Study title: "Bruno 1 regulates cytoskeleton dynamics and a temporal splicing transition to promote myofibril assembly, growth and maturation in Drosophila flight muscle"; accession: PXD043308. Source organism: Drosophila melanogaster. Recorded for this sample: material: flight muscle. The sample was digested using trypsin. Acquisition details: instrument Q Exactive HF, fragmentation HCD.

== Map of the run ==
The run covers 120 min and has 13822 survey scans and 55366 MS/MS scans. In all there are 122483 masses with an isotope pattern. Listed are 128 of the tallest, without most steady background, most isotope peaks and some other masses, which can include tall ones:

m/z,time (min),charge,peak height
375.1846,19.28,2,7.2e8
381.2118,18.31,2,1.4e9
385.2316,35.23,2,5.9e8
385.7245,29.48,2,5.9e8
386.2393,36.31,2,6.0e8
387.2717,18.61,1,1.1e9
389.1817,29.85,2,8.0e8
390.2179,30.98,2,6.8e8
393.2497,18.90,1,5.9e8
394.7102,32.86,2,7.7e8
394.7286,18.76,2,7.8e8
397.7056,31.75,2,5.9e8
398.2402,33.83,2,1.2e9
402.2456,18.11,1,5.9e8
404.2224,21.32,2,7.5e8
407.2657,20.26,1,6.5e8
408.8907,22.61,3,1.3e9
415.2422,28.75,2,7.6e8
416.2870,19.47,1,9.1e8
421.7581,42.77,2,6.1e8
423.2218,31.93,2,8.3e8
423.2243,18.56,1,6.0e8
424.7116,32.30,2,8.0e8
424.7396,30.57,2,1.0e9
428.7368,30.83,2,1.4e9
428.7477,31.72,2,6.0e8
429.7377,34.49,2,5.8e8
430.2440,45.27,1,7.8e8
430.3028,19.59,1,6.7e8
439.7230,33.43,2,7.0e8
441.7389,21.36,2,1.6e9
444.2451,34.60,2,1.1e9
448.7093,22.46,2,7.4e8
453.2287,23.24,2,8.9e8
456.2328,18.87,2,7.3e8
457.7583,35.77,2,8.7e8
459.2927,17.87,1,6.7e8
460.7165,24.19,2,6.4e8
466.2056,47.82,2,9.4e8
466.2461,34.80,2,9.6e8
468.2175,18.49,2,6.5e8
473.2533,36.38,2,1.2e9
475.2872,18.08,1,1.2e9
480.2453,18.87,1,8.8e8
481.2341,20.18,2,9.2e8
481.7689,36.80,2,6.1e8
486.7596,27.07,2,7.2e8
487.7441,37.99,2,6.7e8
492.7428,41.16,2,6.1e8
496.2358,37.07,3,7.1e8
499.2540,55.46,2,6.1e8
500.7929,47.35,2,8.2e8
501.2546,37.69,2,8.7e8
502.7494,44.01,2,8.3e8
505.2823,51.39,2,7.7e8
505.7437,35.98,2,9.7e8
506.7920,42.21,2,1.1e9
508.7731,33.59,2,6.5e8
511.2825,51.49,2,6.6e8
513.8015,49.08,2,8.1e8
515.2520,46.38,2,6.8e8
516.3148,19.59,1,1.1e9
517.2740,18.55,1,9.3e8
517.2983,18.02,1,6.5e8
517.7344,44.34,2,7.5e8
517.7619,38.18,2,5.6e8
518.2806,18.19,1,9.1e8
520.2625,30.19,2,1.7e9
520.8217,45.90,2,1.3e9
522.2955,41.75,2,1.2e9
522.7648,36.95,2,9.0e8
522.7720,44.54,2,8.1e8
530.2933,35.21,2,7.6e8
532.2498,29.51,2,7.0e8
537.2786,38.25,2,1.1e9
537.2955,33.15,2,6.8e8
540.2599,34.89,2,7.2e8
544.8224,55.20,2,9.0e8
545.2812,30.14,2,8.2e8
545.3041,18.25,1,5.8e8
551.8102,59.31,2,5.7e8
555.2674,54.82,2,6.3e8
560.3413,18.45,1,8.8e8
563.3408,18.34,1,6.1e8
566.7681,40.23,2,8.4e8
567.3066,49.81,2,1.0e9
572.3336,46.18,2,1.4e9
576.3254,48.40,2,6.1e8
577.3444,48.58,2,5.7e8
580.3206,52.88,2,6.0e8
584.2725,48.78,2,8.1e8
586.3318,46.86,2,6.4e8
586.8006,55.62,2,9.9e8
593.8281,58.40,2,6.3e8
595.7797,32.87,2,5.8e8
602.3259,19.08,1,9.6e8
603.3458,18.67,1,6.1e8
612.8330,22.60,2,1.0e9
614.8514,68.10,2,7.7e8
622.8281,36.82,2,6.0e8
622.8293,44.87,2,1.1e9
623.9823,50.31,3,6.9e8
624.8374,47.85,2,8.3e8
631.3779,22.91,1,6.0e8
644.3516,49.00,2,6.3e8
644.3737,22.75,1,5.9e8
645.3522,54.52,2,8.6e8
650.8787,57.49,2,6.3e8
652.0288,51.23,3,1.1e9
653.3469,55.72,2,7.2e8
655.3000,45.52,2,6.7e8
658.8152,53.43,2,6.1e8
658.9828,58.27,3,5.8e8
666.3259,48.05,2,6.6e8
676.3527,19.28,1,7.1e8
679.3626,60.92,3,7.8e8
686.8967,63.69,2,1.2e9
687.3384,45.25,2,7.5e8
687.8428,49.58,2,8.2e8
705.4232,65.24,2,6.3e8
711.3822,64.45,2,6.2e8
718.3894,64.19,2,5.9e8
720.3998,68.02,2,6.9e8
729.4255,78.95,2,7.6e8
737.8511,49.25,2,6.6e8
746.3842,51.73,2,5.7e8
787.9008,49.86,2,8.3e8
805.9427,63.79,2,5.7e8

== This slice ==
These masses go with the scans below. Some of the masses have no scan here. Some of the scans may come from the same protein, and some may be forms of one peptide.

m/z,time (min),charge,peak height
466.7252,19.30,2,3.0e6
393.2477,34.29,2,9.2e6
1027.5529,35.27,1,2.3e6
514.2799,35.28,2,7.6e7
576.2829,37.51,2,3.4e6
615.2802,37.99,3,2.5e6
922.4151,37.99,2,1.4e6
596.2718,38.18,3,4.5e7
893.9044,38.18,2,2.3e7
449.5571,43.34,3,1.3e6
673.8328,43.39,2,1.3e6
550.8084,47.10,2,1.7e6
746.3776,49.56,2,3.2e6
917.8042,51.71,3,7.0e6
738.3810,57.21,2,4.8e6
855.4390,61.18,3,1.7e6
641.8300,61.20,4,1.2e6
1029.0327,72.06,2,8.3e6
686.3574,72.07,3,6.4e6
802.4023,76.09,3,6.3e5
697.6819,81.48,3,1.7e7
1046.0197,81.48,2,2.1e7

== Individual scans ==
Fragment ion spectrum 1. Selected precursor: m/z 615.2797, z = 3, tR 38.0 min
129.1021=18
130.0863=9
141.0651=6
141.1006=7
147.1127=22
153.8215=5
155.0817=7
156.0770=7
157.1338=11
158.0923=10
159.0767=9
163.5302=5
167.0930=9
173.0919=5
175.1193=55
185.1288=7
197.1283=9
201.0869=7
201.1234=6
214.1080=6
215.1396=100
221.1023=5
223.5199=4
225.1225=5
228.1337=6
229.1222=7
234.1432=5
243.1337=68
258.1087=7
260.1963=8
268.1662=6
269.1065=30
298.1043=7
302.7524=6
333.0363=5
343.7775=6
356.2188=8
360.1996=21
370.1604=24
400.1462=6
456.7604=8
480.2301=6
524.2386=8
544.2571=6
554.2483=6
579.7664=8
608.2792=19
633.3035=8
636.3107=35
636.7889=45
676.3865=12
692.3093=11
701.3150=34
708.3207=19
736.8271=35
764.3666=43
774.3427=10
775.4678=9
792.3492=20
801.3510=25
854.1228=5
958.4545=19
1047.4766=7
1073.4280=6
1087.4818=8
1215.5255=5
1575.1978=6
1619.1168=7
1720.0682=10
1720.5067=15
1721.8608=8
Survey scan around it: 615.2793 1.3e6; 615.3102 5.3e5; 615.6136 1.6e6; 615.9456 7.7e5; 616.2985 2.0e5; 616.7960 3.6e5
Interpretation: LEEAEGGAEH[Carbamidomethyl]QFEANR (probable, 90%)
Marked peaks: 215.1396 a2, 243.1337 b2, 175.1193 y1, 636.7889 y11++, 764.3666 y6, 636.3107 y5, 736.8271 y13++, 701.3150 y12++, 801.3510 y14++, 360.1996 y3, 792.3492 y14-H2O++, 958.4545 y7, 608.2792 y10++, 692.3093 y12-H2O++, 158.0923 y1-NH3, 1087.4818 y8, 579.7664 y9++, 258.1087 internal AEG, 201.0869 internal EA, 544.2571 y8++, 554.2483 b5-H2O, 173.0919 internal EA-CO, 225.1225 b2-H2O

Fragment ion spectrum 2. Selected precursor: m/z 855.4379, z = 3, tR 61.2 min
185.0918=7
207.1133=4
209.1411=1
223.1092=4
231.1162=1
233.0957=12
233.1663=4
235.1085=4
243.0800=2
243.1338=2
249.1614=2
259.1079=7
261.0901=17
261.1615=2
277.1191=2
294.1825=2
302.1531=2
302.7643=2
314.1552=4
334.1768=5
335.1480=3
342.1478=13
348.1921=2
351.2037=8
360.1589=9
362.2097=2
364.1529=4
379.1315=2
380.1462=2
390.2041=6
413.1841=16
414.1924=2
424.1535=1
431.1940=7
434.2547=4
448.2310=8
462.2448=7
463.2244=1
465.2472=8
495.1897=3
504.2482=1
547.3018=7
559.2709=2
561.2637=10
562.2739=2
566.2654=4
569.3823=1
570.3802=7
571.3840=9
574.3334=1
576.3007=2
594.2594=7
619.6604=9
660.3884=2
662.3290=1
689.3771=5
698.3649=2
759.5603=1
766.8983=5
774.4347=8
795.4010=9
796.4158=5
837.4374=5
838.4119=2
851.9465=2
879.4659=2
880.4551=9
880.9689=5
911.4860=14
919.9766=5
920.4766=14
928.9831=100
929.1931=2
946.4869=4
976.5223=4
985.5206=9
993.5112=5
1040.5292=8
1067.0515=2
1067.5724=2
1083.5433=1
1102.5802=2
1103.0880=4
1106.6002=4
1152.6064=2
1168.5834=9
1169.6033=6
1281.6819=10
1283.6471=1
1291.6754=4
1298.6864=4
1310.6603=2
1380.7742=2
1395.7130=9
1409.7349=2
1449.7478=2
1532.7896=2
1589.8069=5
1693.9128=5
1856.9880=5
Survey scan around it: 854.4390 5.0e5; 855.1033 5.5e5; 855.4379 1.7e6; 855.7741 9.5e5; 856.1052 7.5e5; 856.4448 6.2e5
Interpretation: EMVAYIPGIGHNLQEHNIVLC[Carbamidomethyl]R as its M+1 isotope (confident, 99%)
Marked peaks: 928.9831 y16++, 261.0901 b2, 413.1841 b4-H2O, 920.4766 y16-NH3++, 911.4860 y7, 342.1478 b3-H2O, 233.0957 a2, 1281.6819 y10, 1395.7130 b13, 360.1589 b3, 795.4010 y13++, 985.5206 y17++, 1168.5834 b11, 880.4551 y15++, 448.2310 y3, 1040.5292 y8, 774.4347 y6, 462.2448 internal PGIGH, 547.3018 y4, 431.1940 b4, 594.2594 b5, 766.8983 y12++, 1856.9880 y16, 1589.8069 y13, 334.1768 internal VAY, 919.9766 y16-H2O++, 235.1085 internal AY, 1103.0880 y19++ isotope, 207.1133 internal AY-CO, 976.5223 y17-H2O++, 566.2654 a5, 335.1480 y2, 1102.5802 y19++, 660.3884 y5, 1067.0515 y18++, 348.1921 internal AYI, 851.9465 y14++, 243.0800 b2-H2O, 1532.7896 y12, 302.1531 internal MVA, 698.3649 b13++, 231.1162 internal MV

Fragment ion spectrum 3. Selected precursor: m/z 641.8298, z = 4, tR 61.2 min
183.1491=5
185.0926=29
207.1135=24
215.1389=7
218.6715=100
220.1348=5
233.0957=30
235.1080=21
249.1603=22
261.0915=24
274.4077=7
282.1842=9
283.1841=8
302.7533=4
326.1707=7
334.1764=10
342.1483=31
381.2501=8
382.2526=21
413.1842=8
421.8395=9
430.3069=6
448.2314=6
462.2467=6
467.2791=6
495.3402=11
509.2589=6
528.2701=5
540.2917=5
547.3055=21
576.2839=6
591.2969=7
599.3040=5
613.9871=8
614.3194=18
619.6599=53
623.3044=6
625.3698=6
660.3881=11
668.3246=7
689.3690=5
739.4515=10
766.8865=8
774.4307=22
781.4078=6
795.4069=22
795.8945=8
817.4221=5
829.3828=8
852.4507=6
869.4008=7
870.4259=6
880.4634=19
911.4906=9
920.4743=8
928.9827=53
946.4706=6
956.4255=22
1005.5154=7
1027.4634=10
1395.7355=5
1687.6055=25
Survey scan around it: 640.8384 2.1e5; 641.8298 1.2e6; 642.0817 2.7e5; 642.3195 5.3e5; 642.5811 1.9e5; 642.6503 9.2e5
Interpretation: EMVAYIPGIGHNLQEHNIVLC[Carbamidomethyl]R as its M+1 isotope (confident, 99%)
Marked peaks: 619.6599 y16+++, 928.9827 y16++, 342.1483 b3-H2O, 233.0957 a2, 261.0915 b2, 795.4069 y13++, 774.4307 y6, 547.3055 y4, 880.4634 y15++, 660.3881 y5, 334.1764 internal VAY, 911.4906 y7, 381.2501 internal IPGI, 413.1842 b4-H2O, 920.4743 y16-NH3++, 766.8865 y12++, 576.2839 y9-NH3++, 448.2314 y3, 462.2467 internal PGIGH, 689.3690 y11-H2O++

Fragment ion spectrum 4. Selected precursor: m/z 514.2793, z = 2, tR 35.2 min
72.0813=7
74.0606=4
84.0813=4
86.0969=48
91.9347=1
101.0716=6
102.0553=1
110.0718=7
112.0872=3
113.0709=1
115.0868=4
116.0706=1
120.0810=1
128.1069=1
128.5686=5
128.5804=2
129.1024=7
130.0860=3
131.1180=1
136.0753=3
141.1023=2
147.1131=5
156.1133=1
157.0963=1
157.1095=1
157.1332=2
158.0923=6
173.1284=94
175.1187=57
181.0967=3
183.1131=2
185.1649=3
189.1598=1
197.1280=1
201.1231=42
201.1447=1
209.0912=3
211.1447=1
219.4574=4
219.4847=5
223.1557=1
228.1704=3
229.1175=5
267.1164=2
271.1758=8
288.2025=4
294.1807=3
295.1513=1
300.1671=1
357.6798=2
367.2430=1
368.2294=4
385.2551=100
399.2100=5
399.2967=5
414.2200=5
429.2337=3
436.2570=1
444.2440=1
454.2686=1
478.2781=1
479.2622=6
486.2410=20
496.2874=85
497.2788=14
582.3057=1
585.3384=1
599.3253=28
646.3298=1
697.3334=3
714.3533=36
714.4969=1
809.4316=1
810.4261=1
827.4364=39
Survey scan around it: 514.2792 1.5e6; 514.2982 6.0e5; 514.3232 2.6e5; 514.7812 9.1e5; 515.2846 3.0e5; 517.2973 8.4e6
Interpretation: TVIDISSHR (confident, 99%)
Marked peaks: 173.1284 a2, 175.1187 y1, 86.0969 immonium L/I, 201.1231 b2, 827.4364 y7, 714.3533 y6, 599.3253 y5, 486.2410 y4, 110.0718 immonium H, 72.0813 immonium V, 158.0923 y1-NH3, 399.2100 y3, 229.1175 internal ID, 414.2200 y7++, 74.0606 a1, 112.0872 immonium R-NH3, 429.2337 b4, 357.6798 y6++, 183.1131 b2-H2O, 300.1671 y5++, 295.1513 y2-NH3, 809.4316 y7-H2O, 157.1095 y1-H2O

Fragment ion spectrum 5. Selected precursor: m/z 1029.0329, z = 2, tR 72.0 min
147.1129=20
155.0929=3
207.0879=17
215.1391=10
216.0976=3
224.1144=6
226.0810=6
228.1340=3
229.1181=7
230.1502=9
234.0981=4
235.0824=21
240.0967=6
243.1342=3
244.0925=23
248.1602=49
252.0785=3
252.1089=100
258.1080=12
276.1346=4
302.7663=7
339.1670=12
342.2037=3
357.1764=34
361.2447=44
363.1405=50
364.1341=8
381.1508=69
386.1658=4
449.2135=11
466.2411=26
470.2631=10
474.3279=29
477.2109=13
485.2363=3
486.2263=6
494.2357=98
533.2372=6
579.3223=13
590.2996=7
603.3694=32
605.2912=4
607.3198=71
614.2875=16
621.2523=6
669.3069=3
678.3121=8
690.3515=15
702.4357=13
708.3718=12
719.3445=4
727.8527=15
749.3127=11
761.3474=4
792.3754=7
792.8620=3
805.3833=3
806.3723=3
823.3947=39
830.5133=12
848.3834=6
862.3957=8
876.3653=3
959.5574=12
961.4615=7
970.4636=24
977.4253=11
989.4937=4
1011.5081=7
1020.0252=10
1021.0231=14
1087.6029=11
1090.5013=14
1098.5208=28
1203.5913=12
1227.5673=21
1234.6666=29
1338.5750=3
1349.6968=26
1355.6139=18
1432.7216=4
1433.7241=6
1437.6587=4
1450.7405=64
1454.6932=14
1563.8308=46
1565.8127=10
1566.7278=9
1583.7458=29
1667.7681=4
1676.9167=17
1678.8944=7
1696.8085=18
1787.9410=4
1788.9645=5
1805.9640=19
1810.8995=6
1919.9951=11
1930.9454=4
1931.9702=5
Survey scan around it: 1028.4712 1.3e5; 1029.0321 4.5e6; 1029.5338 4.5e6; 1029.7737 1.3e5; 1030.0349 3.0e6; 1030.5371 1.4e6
Interpretation: HNEIITDFQEQVEILTK (confident, 99%)
Marked peaks: 252.1089 b2, 494.2357 b4, 607.3198 b5, 381.1508 b3, 1450.7405 y12, 363.1405 b3-H2O, 248.1602 y2, 1563.8308 y13, 361.2447 y3, 823.3947 b7, 357.1764 internal NEI, 603.3694 y5, 1583.7458 b13, 1234.6666 y10, 474.3279 y4, 1098.5208 b9, 466.2411 a4, 1349.6968 y11, 970.4636 b8, 244.0925 internal NE, 1227.5673 b10, 235.0824 b2-NH3, 147.1129 y1, 1805.9640 y15, 1355.6139 b11, 1696.8085 b14, 1676.9167 y14, 614.2875 b10++, 727.8527 b12++, 690.3515 b6-H2O, 1454.6932 b12, 702.4357 y6, 579.3223 a5, 477.2109 b4-NH3, 339.1670 internal NEI-H2O, 258.1080 internal QE, 708.3718 b6, 1087.6029 y9, 1919.9951 y16, 470.2631 internal NEII, 1020.0252 precursor-H2O++, 215.1391 internal IT, 230.1502 y2-H2O, 1566.7278 b13-NH3, 678.3121 b11++, 792.3754 b13++, 590.2996 b5-NH3, 229.1181 internal VE, 224.1144 a2, 533.2372 internal FQEQ, 240.0967 internal QE-H2O, 226.0810 internal NE-H2O, 1433.7241 y12-NH3, 234.0981 b2-H2O, 1432.7216 y12-H2O, 386.1658 internal QEQ, 276.1346 internal FQ, 1437.6587 b12-NH3, 1787.9410 y15-H2O, 719.3445 b12-NH3++, 342.2037 internal VEI, 669.3069 b11-H2O++, 805.3833 b7-H2O, 485.2363 internal QEQV, 243.1342 internal EI, 228.1340 internal QV, 216.0976 internal NE-CO, 806.3723 b7-NH3

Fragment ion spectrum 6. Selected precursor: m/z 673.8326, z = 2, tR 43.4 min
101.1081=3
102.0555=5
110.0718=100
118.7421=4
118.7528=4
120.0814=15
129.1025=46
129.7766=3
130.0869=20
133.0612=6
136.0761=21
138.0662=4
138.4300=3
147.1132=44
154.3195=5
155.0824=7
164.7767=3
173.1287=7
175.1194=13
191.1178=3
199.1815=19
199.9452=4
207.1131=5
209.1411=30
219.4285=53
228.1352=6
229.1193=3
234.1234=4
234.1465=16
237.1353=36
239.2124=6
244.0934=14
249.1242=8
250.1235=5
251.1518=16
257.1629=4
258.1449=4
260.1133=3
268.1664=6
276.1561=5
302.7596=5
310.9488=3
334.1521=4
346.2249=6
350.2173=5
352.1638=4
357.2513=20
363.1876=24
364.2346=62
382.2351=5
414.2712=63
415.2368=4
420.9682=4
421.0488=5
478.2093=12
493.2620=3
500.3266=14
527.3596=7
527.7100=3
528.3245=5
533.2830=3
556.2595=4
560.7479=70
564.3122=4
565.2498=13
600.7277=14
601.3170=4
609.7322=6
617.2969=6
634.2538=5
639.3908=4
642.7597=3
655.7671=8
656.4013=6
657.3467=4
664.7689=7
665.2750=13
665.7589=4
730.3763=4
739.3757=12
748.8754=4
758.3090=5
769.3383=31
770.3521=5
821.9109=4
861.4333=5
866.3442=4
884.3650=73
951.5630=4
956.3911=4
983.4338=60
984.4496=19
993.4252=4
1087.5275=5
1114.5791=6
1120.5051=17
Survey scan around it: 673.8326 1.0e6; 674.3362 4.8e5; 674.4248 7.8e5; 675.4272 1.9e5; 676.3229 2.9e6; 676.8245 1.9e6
Interpretation: ILHVDGFSDSEK (confident, 99%)
Marked peaks: 110.0718 immonium H, 884.3650 y8, 560.7479 y10++, 364.2346 b3, 983.4338 y9, 129.1025 y1-H2O, 147.1132 y1, 237.1353 internal HV, 769.3383 y7, 209.1411 internal HV-CO, 363.1876 y3, 130.0869 y1-NH3, 199.1815 a2, 1120.5051 y10, 251.1518 internal LH, 120.0814 immonium F, 565.2498 y5, 346.2249 b3-H2O, 617.2969 y11++, 276.1561 y2, 350.2173 internal LHV, 102.0555 immonium E, 258.1449 y2-H2O, 352.1638 internal HVD, 101.1081 immonium K

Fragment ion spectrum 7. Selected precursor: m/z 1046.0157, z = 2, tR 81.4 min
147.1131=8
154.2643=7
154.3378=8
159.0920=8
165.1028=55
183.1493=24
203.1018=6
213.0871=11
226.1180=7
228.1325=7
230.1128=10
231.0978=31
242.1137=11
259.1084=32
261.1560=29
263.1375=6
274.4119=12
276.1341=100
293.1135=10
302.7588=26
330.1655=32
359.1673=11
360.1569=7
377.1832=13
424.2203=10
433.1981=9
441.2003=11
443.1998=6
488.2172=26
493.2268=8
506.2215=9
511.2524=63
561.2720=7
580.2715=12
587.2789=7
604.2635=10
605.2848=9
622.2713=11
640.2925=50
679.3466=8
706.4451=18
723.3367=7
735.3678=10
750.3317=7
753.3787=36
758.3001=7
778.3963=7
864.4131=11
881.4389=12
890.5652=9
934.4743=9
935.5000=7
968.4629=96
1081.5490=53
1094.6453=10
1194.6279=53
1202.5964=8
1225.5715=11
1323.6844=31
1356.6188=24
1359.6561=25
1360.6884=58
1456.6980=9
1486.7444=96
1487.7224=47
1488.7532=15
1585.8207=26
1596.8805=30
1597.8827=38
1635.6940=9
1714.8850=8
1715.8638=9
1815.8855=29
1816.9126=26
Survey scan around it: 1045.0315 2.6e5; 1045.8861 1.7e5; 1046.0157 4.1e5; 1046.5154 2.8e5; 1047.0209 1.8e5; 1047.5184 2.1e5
Interpretation: FQTEVYELLSQIESYNK (confident, 99%)
Marked peaks: 276.1341 b2, 1486.7444 y12, 968.4629 y8, 511.2524 y4, 1081.5490 y9, 1194.6279 y10, 640.2925 y5, 753.3787 y6, 259.1084 b2-NH3, 330.1655 internal TEV, 231.0978 internal TE, 1323.6844 y11, 261.1560 y2, 1815.8855 y15, 1585.8207 y13, 488.2172 b4-H2O, 377.1832 b3, 881.4389 y7, 213.0871 internal TE-H2O, 864.4131 y7-NH3, 359.1673 b3-H2O, 735.3678 y6-H2O, 424.2203 y3, 230.1128 internal QT, 293.1135 internal YE, 506.2215 b4, 605.2848 b5, 147.1131 y1, 1714.8850 y14, 493.2268 internal TEVY, 360.1569 b3-NH3, 587.2789 b5-H2O, 203.1018 internal TE-CO, 263.1375 internal VY

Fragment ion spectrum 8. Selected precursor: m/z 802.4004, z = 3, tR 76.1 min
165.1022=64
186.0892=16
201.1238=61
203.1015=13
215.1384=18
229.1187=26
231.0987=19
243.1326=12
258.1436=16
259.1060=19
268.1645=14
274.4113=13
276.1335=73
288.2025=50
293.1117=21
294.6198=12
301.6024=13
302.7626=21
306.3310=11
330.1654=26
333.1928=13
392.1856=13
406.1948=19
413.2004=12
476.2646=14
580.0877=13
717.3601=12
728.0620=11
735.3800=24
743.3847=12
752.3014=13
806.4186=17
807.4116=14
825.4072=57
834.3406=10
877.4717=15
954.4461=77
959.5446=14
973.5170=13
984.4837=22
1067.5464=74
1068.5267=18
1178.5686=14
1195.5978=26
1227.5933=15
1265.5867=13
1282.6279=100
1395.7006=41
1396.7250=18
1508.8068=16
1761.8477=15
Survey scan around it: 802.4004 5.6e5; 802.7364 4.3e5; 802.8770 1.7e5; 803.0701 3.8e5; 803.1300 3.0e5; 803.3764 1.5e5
Interpretation: FQTEVYELLSQIESYNK[Carbamidomethyl]EK (unlikely, 35%)
Marked peaks: 1282.6279 y10, 954.4461 y7, 1067.5464 y8, 276.1335 b2, 201.1238 internal LS, 825.4072 y6, 1395.7006 y11, 330.1654 internal TEV, 1195.5978 y9, 229.1187 internal EV, 293.1117 internal YE, 406.1948 internal YEL, 231.0987 internal TE, 259.1060 b2-NH3, 215.1384 internal EL-CO, 258.1436 y2-H2O, 1508.8068 y12, 807.4116 y6-H2O, 1178.5686 y9-NH3, 1265.5867 y10-NH3, 203.1015 internal TE-CO, 413.2004 y6++, 243.1326 internal EL

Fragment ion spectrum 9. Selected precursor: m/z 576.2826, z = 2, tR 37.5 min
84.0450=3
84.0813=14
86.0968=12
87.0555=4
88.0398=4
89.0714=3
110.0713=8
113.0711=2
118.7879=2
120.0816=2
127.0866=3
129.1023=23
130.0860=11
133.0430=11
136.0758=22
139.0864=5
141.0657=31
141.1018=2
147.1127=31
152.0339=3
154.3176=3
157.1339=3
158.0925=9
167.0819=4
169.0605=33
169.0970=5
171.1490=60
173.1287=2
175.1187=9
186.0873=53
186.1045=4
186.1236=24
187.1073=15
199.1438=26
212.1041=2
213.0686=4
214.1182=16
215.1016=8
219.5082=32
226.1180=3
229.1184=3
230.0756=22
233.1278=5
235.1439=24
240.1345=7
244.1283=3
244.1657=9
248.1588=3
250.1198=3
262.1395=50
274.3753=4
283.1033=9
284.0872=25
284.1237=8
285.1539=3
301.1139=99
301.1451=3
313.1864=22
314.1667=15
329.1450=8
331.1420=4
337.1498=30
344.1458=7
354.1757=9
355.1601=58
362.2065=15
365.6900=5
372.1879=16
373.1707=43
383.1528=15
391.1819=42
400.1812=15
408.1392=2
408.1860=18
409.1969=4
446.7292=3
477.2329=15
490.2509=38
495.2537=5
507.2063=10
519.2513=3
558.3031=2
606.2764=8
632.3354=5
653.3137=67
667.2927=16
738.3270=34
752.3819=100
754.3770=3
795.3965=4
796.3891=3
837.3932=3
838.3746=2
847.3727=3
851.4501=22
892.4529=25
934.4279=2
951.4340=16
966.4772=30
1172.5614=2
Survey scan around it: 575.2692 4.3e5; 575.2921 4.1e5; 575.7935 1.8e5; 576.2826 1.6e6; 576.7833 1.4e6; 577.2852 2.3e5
Interpretation: ANDVVYVEDK (confident, 99%)
Marked peaks: 752.3819 y6, 301.1139 b3, 653.3137 y5, 171.1490 internal VV-CO, 186.0873 b2, 262.1395 y2, 373.1707 y3-H2O, 391.1819 y3, 490.2509 y4, 169.0605 b2-NH3, 147.1127 y1, 966.4772 y8, 199.1438 internal VV, 284.0872 b3-NH3, 129.1023 y1-H2O, 851.4501 y7, 136.0758 immonium Y, 230.0756 internal ND, 372.1879 a4, 383.1528 b4-NH3, 362.2065 internal VVY, 400.1812 b4, 477.2329 internal DVVY, 187.1073 internal DV-CO, 84.0813 immonium K-NH3, 130.0860 y1-NH3, 507.2063 internal YVED, 158.0925 a2, 283.1033 b3-H2O, 329.1450 internal NDV, 215.1016 internal DV, 344.1458 internal VED, 87.0555 immonium N, 88.0398 immonium D, 84.0450 immonium E-H2O, 229.1184 internal VE, 244.1283 y2-H2O

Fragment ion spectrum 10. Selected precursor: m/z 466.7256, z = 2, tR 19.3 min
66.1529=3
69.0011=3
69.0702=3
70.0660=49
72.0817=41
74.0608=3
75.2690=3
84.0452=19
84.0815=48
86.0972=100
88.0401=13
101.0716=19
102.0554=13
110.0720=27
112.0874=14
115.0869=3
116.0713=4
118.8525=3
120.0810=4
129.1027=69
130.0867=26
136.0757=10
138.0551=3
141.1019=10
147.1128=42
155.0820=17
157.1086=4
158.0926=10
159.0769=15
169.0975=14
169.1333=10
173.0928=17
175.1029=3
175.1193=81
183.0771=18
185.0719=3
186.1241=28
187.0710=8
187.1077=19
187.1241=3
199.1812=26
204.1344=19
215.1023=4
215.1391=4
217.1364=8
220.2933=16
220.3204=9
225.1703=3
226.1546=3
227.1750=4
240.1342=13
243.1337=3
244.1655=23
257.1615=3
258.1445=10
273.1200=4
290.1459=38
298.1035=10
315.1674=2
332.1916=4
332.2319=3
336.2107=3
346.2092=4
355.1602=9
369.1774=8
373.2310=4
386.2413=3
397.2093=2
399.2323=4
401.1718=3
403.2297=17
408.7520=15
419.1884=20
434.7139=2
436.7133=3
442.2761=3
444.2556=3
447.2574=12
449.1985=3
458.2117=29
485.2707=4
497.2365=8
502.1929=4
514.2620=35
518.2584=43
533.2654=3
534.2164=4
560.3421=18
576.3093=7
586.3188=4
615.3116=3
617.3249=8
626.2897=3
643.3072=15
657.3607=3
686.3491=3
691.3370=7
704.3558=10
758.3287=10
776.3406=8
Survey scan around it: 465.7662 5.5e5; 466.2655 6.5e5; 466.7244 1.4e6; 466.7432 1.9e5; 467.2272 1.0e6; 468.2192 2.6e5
Interpretation: RLEDEDR (confident, 99%)
Marked peaks: 86.0972 immonium L/I, 175.1193 y1, 290.1459 y2, 514.2620 b4, 458.2117 precursor-NH3++, 419.1884 y3, 84.0452 immonium E-H2O, 643.3072 b5, 112.0874 immonium R-NH3, 102.0554 immonium E, 88.0401 immonium D, 158.0926 y1-NH3, 758.3287 b6, 497.2365 b4-NH3, 776.3406 y6, 157.1086 y1-H2O, 399.2323 b3, 534.2164 y4, 273.1200 y2-NH3, 615.3116 a5

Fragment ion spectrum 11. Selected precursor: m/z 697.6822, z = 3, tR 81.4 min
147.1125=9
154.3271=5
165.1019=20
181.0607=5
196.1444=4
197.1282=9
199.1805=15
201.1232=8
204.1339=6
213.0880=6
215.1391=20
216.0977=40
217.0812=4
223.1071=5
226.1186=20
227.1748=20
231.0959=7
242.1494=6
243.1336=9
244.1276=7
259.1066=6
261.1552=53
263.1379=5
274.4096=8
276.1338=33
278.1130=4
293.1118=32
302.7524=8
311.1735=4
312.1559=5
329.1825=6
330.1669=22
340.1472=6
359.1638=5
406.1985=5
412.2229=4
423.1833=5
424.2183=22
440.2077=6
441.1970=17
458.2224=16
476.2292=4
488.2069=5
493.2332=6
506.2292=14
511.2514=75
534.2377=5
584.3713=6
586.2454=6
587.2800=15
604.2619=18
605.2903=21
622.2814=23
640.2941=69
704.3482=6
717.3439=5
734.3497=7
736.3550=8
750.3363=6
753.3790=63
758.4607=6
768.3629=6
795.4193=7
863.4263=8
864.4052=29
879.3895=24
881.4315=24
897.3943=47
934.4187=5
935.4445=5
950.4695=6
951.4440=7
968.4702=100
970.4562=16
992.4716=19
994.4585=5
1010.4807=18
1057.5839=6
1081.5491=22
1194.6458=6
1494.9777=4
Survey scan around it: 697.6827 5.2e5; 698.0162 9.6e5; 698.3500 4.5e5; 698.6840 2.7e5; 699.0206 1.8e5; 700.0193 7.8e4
The same neutral mass as scan 7, in a different charge state and at about the same time. The peaks in common include that scan's y3, y4, y5, y6, y7, y8, y9 and y10.
Interpretation: FQTEVYELLSQIESYNK (confident, 99%)
Marked peaks: 968.4702 y8, 511.2514 y4, 640.2941 y5, 753.3790 y6, 261.1552 y2, 897.3943 b7, 216.0977 internal SQ, 276.1338 b2, 293.1118 internal YE, 864.4052 y7-NH3, 881.4315 y7, 879.3895 b7-H2O, 622.2814 y5-H2O, 424.2183 y3, 1081.5491 y9, 330.1669 internal TEV, 605.2903 b5, 227.1748 internal LL, 215.1391 internal EL-CO, 992.4716 b8-H2O, 1010.4807 b8, 458.2224 internal QTEV, 199.1805 internal LL-CO, 587.2800 b5-H2O, 506.2292 b4, 243.1336 internal EL, 147.1125 y1, 201.1232 internal LS, 863.4263 y7-H2O, 736.3550 y6-NH3, 951.4440 y8-NH3, 244.1276 y2-NH3, 231.0959 internal TE, 750.3363 b6-H2O, 1194.6458 y10, 259.1066 b2-NH3, 242.1494 internal QI, 329.1825 internal LSQ, 493.2332 y4-H2O, 950.4695 y8-H2O, 768.3629 b6, 213.0880 internal TE-H2O, 488.2069 b4-H2O, 263.1379 internal VY, 312.1559 internal TEV-H2O, 406.1985 internal YEL, 311.1735 internal LSQ-H2O, 217.0812 internal ES, 476.2292 y8-NH3++, 278.1130 internal YN

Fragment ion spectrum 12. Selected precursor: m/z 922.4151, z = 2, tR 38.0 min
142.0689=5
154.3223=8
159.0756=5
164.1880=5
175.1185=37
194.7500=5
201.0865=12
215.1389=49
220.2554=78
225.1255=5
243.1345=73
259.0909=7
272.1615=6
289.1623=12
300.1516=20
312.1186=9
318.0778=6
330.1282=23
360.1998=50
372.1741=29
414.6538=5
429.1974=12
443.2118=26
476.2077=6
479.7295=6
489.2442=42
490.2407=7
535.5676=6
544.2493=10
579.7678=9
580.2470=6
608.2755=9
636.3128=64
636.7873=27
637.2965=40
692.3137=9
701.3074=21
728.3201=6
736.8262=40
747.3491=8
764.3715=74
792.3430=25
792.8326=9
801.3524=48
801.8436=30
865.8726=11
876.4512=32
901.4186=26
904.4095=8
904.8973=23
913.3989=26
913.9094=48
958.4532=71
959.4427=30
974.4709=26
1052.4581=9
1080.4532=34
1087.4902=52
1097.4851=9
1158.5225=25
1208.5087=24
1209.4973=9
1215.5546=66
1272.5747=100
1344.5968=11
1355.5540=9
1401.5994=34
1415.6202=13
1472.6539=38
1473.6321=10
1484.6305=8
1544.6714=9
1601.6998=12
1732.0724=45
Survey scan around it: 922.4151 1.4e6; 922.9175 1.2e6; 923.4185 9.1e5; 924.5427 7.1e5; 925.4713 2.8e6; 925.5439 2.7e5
The same neutral mass as scan 1, at another charge and at about the same time. The peaks in common include that scan's y8, y8++, y9++, y10++, y11++, y12++, y13++ and y14++.
Interpretation: LEEAEGGAEH[Carbamidomethyl]QFEANR (likely, 75%)
Marked peaks: 1272.5747 y11, 764.3715 y6, 243.1345 b2, 958.4532 y7, 1215.5546 y10, 636.3128 y5, 1087.4902 y8, 360.1998 y3, 215.1389 a2, 913.9094 precursor-NH3++, 801.3524 y14++, 489.2442 y4, 736.8262 y13++, 1472.6539 y13, 175.1185 y1, 1401.5994 y12, 1080.4532 b10, 372.1741 b3, 636.7873 y11++, 443.2118 b4, 913.3989 precursor-H2O++, 1158.5225 y9, 792.3430 y14-H2O++, 1208.5087 b11, 330.1282 internal EEA, 701.3074 y12++, 201.0865 internal EA, 289.1623 y2, 1601.6998 y14, 865.8726 y15++, 544.2493 y8++, 792.8326 y14-NH3++, 1052.4581 a10, 579.7678 y9++, 692.3137 y12-H2O++, 608.2755 y10++, 312.1186 internal EEA-H2O, 1484.6305 b13, 747.3491 y6-NH3, 259.0909 internal EE, 728.3201 y13-NH3++, 225.1255 b2-H2O

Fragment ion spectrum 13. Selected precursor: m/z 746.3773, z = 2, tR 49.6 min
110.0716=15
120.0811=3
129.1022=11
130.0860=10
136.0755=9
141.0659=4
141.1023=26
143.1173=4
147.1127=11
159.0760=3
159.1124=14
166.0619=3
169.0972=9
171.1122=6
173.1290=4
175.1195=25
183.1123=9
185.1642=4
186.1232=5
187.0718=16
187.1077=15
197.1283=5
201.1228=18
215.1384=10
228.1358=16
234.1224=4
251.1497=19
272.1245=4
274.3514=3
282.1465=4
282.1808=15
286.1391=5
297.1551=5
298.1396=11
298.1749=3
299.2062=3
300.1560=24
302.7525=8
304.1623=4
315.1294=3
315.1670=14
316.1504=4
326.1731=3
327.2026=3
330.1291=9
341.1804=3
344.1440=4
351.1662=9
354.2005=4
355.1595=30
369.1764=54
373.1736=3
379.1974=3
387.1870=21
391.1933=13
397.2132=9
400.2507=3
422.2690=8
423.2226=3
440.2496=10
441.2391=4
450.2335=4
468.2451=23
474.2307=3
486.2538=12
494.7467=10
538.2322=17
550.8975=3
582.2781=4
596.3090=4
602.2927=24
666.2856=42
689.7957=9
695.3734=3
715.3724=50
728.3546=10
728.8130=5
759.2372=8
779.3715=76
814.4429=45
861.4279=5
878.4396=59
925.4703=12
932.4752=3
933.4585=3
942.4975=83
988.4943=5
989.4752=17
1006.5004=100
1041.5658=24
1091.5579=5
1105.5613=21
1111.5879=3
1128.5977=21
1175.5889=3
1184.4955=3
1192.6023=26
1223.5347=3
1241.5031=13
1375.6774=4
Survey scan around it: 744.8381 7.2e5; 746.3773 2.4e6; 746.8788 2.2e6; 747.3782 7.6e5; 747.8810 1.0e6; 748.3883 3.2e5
Interpretation: ADLSVQVIQM[Oxidation]SER (confident, 99%)
Marked peaks: 1006.5004 y8, 942.4975 y8-CH4SO, 779.3715 y6, 878.4396 y7, 369.1764 b4-H2O, 715.3724 y6-CH4SO, 814.4429 y7-CH4SO, 666.2856 y5, 1192.6023 y10, 175.1195 y1, 300.1560 b3, 602.2927 y5-CH4SO, 1041.5658 y9-CH4SO, 468.2451 b5-H2O, 387.1870 b4, 1128.5977 y10-CH4SO, 1105.5613 y9, 201.1228 internal LS, 538.2322 y4, 989.4752 y8-NH3, 187.0718 b2, 228.1358 internal VQ, 187.1077 internal SV, 315.1670 internal SVQ, 159.1124 internal SV-CO, 391.1933 y3, 486.2538 b5, 298.1396 internal DLS-H2O, 494.7467 y8-H2O++, 183.1123 internal LS-H2O, 169.0972 internal SV-H2O, 988.4943 y8-H2O, 297.1551 internal SVQ-H2O, 173.1290 internal LS-CO, 304.1623 y2, 596.3090 b6-H2O, 282.1465 b3-H2O, 316.1504 internal DLS, 159.0760 a2, 327.2026 internal VQV, 695.3734 b7-H2O, 474.2307 y4-CH4SO

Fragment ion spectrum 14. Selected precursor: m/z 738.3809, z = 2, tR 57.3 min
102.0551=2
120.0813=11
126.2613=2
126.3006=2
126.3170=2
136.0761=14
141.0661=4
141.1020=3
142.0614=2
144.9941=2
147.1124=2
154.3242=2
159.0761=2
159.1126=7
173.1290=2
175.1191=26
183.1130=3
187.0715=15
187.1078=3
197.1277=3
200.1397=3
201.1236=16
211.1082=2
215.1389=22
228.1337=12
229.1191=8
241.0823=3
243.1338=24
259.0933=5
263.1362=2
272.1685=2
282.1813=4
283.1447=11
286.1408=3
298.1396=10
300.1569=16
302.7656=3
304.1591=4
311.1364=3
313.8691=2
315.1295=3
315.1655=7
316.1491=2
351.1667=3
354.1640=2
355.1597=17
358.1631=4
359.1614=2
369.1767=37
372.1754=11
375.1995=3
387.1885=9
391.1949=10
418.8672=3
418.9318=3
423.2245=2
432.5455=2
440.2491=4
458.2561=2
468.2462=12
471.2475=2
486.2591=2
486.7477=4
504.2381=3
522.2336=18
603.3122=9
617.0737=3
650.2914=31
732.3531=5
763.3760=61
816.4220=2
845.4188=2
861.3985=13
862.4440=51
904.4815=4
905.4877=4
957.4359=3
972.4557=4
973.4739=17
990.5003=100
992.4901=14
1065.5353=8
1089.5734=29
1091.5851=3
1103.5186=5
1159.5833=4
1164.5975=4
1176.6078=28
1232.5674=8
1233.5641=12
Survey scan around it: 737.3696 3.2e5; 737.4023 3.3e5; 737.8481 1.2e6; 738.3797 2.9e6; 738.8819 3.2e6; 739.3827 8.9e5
Compared with scan 13, the neutral mass is about 15.99 Da lighter. Shared peaks include that scan's b2, b3, b4, b5, y1, y2 and y3. Moved by the same mass: scan 13's y4 to 522.2336, y5 to 650.2914, y6 to 763.3760, y7 to 862.4440, y8 to 990.5003.
Interpretation: ADLSVQVIQMSER (confident, 99%)
Marked peaks: 990.5003 y8, 763.3760 y6, 862.4440 y7, 369.1767 b4-H2O, 650.2914 y5, 1089.5734 y9, 1176.6078 y10, 175.1191 y1, 522.2336 y4, 973.4739 y8-NH3, 201.1236 internal LS, 300.1569 b3, 187.0715 b2, 228.1337 internal VQ, 468.2462 b5-H2O, 391.1949 y3, 298.1396 internal DLS-H2O, 387.1885 b4, 229.1191 internal DL, 159.1126 internal SV-CO, 315.1655 internal SVQ, 304.1591 y2, 486.7477 y8-H2O++, 1159.5833 y10-NH3, 183.1130 internal LS-H2O, 187.1078 internal SV, 200.1397 internal VQ-CO, 486.2591 b5, 316.1491 internal DLS, 845.4188 y7-NH3, 173.1290 internal LS-CO, 102.0551 immonium E, 159.0761 a2
Probable co-eluting peptide: IEELEEEVEAER/2 at m/z 737.85, with 243.1338 b2, 372.1754 b3, 375.1995 y3, 504.2381 y4, 603.3122 y5, 732.3531 y6, 861.3985 y7, 1103.5186 y9, 1232.5674 y10

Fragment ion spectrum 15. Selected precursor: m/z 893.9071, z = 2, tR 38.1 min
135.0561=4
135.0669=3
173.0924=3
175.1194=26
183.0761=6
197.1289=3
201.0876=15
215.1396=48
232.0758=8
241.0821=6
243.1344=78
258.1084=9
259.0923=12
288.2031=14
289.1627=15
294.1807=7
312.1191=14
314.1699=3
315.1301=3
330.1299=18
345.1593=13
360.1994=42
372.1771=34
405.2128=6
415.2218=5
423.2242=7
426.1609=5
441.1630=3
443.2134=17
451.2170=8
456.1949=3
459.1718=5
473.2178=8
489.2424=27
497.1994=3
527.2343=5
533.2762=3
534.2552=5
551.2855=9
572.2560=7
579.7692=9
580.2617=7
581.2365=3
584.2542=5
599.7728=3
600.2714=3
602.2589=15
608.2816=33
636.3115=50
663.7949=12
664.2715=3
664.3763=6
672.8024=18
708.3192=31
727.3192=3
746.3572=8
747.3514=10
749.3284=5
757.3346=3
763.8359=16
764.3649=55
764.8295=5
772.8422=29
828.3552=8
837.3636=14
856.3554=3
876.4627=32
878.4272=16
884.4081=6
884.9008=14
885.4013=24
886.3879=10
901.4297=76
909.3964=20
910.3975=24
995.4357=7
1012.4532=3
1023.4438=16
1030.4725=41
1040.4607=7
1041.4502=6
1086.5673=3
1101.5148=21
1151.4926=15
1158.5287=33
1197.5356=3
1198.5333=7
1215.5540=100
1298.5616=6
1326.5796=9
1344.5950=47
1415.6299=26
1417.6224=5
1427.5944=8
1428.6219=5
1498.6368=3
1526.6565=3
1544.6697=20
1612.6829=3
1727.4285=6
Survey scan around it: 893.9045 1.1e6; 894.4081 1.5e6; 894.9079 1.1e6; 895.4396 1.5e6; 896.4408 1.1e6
Compared with scan 1, this peptide measures about 57.02 Da lighter. Recurring here: scan 1's b2, y1, y3, y5 and y6. Shifted by that mass, divided by the ion's charge: scan 1's y7 to 901.4297, y8 to 1030.4725, y10++ to 579.7692, y11++ to 608.2816, y12++ to 672.8024.
Interpretation: LEEAEGGAEHQFEANR (confident, 99%)
Marked peaks: 1215.5540 y11, 243.1344 b2, 901.4297 y7, 764.3649 y6, 636.3115 y5, 215.1396 a2, 1344.5950 y12, 360.1994 y3, 1030.4725 y8, 372.1771 b3, 608.2816 y11++, 1158.5287 y10, 708.3192 y13++, 772.8422 y14++, 489.2424 y4, 1415.6299 y13, 175.1194 y1, 885.4013 precursor-NH3++, 1101.5148 y9, 1544.6697 y14, 672.8024 y12++, 330.1299 internal EEA, 443.2134 b4, 1023.4438 b10, 763.8359 y14-H2O++, 1151.4926 b11, 289.1627 y2, 201.0876 internal EA, 884.9008 precursor-H2O++, 837.3636 y15++, 312.1191 internal EEA-H2O, 259.0923 internal EE, 663.7949 y12-H2O++, 747.3514 y6-NH3, 886.3879 b9, 1326.5796 y12-H2O, 258.1084 internal AEG, 579.7692 y10++, 746.3572 y6-H2O, 828.3552 y15-H2O++, 1198.5333 y11-NH3, 572.2560 b5, 241.0821 internal EE-H2O, 183.0761 internal EA-H2O, 1298.5616 b12, 884.4081 y7-NH3, 459.1718 internal EEAE, 415.2218 a4, 757.3346 b8, 315.1301 internal EAN, 1012.4532 y8-H2O, 1197.5356 y11-H2O, 600.2714 y11-NH3++ isotope, 1612.6829 b15, 1526.6565 y14-H2O, 599.7728 y11-NH3++, 1498.6368 b14, 173.0924 internal EA-CO

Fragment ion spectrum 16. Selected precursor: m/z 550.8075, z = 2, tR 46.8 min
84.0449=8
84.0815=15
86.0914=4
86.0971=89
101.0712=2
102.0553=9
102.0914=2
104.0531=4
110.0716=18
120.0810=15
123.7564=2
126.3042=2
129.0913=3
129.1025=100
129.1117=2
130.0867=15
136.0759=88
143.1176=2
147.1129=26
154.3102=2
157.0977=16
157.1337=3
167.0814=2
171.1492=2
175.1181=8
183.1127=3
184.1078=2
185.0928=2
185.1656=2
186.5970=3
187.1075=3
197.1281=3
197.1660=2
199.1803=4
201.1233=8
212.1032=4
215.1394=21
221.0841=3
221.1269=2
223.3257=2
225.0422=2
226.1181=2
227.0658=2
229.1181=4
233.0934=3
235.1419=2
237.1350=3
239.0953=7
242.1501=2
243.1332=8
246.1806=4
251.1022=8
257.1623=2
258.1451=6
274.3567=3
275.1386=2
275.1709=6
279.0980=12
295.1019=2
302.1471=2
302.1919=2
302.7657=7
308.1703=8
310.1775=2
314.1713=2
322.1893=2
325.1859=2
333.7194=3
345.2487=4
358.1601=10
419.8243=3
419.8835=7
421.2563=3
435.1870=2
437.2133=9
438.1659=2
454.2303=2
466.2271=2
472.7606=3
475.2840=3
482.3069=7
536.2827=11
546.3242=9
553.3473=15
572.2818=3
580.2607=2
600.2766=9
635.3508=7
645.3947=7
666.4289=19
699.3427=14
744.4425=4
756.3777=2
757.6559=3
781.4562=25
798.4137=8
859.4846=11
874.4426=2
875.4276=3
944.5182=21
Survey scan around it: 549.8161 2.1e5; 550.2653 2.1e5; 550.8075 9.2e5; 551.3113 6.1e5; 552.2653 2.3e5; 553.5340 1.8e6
Interpretation: GVYDLAHVVK (confident, 99%)
Marked peaks: 129.1025 a2, 86.0971 immonium L/I, 136.0759 immonium Y, 147.1129 y1, 781.4562 y7, 944.5182 y8, 666.4289 y6, 110.0716 immonium H, 157.0977 b2, 84.0815 immonium K-NH3, 130.0867 y1-NH3, 553.3473 y5, 279.0980 internal YD, 437.2133 internal DLAH, 251.1022 internal YD-CO, 201.1233 internal DL-CO, 308.1703 internal AHV, 482.3069 y4, 345.2487 y3, 229.1181 internal DL, 246.1806 y2, 237.1350 internal HV, 472.7606 y8++, 333.7194 y6++, 421.2563 internal LAHV, 435.1870 b4, 322.1893 internal LAH, 302.1471 b3-H2O
Probable co-eluting peptide: LEDVVASIQK/2 at m/z 551.31, with 243.1332 b2, 275.1709 y2, 358.1601 b3, 475.2840 y4, 546.3242 y5, 645.3947 y6, 859.4846 y8

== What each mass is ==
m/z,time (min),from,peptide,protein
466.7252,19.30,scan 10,RLEDEDR,Prm
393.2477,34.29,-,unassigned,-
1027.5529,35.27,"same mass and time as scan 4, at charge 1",TVIDISSHR,Prm
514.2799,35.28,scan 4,TVIDISSHR,Prm
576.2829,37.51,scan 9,ANDVVYVEDK,Marc
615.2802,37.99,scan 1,LEEAEGGAEH[Carbamidomethyl]QFEANR,Prm
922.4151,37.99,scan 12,LEEAEGGAEH[Carbamidomethyl]QFEANR (uncertain),"Prm, if the peptide is right"
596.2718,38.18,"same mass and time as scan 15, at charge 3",LEEAEGGAEHQFEANR,Prm
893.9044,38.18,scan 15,LEEAEGGAEHQFEANR,Prm
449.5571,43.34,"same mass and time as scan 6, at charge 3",ILHVDGFSDSEK,Galphas
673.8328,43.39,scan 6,ILHVDGFSDSEK,Galphas
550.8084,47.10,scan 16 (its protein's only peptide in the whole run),GVYDLAHVVK,tko (rests on one peptide)
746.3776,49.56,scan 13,ADLSVQVIQM[Oxidation]SER,Prm
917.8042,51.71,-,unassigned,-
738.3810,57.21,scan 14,ADLSVQVIQMSER,Prm
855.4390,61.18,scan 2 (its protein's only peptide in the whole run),EMVAYIPGIGHNLQEHNIVLC[Carbamidomethyl]R as its M+1 isotope,tko (rests on one peptide)
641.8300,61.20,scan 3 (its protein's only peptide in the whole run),EMVAYIPGIGHNLQEHNIVLC[Carbamidomethyl]R as its M+1 isotope,tko (rests on one peptide)
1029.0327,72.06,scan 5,HNEIITDFQEQVEILTK,Prm
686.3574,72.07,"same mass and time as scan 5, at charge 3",HNEIITDFQEQVEILTK,Prm
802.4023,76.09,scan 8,FQTEVYELLSQIESYNK[Carbamidomethyl]EK (only a guess),"Prm, if the peptide is right"
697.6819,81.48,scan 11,FQTEVYELLSQIESYNK,Prm
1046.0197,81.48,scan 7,FQTEVYELLSQIESYNK,Prm

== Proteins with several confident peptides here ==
- Scans 1, 4, 5, 7, 10, 11, 13, 14 and 15: 6 peptides of Paramyosin, long form (Prm, P35415). These scans cover residues 66-94, 125-141, 153-169, 198-206 and 247-253 of its 879 residues. Scans 8 and 12 may belong here too.
- Scans 2, 3 and 16: 2 peptides of Small ribosomal subunit protein uS12m (tko, P10735). These scans cover residues 90-111 and 128-137 of its 140 residues.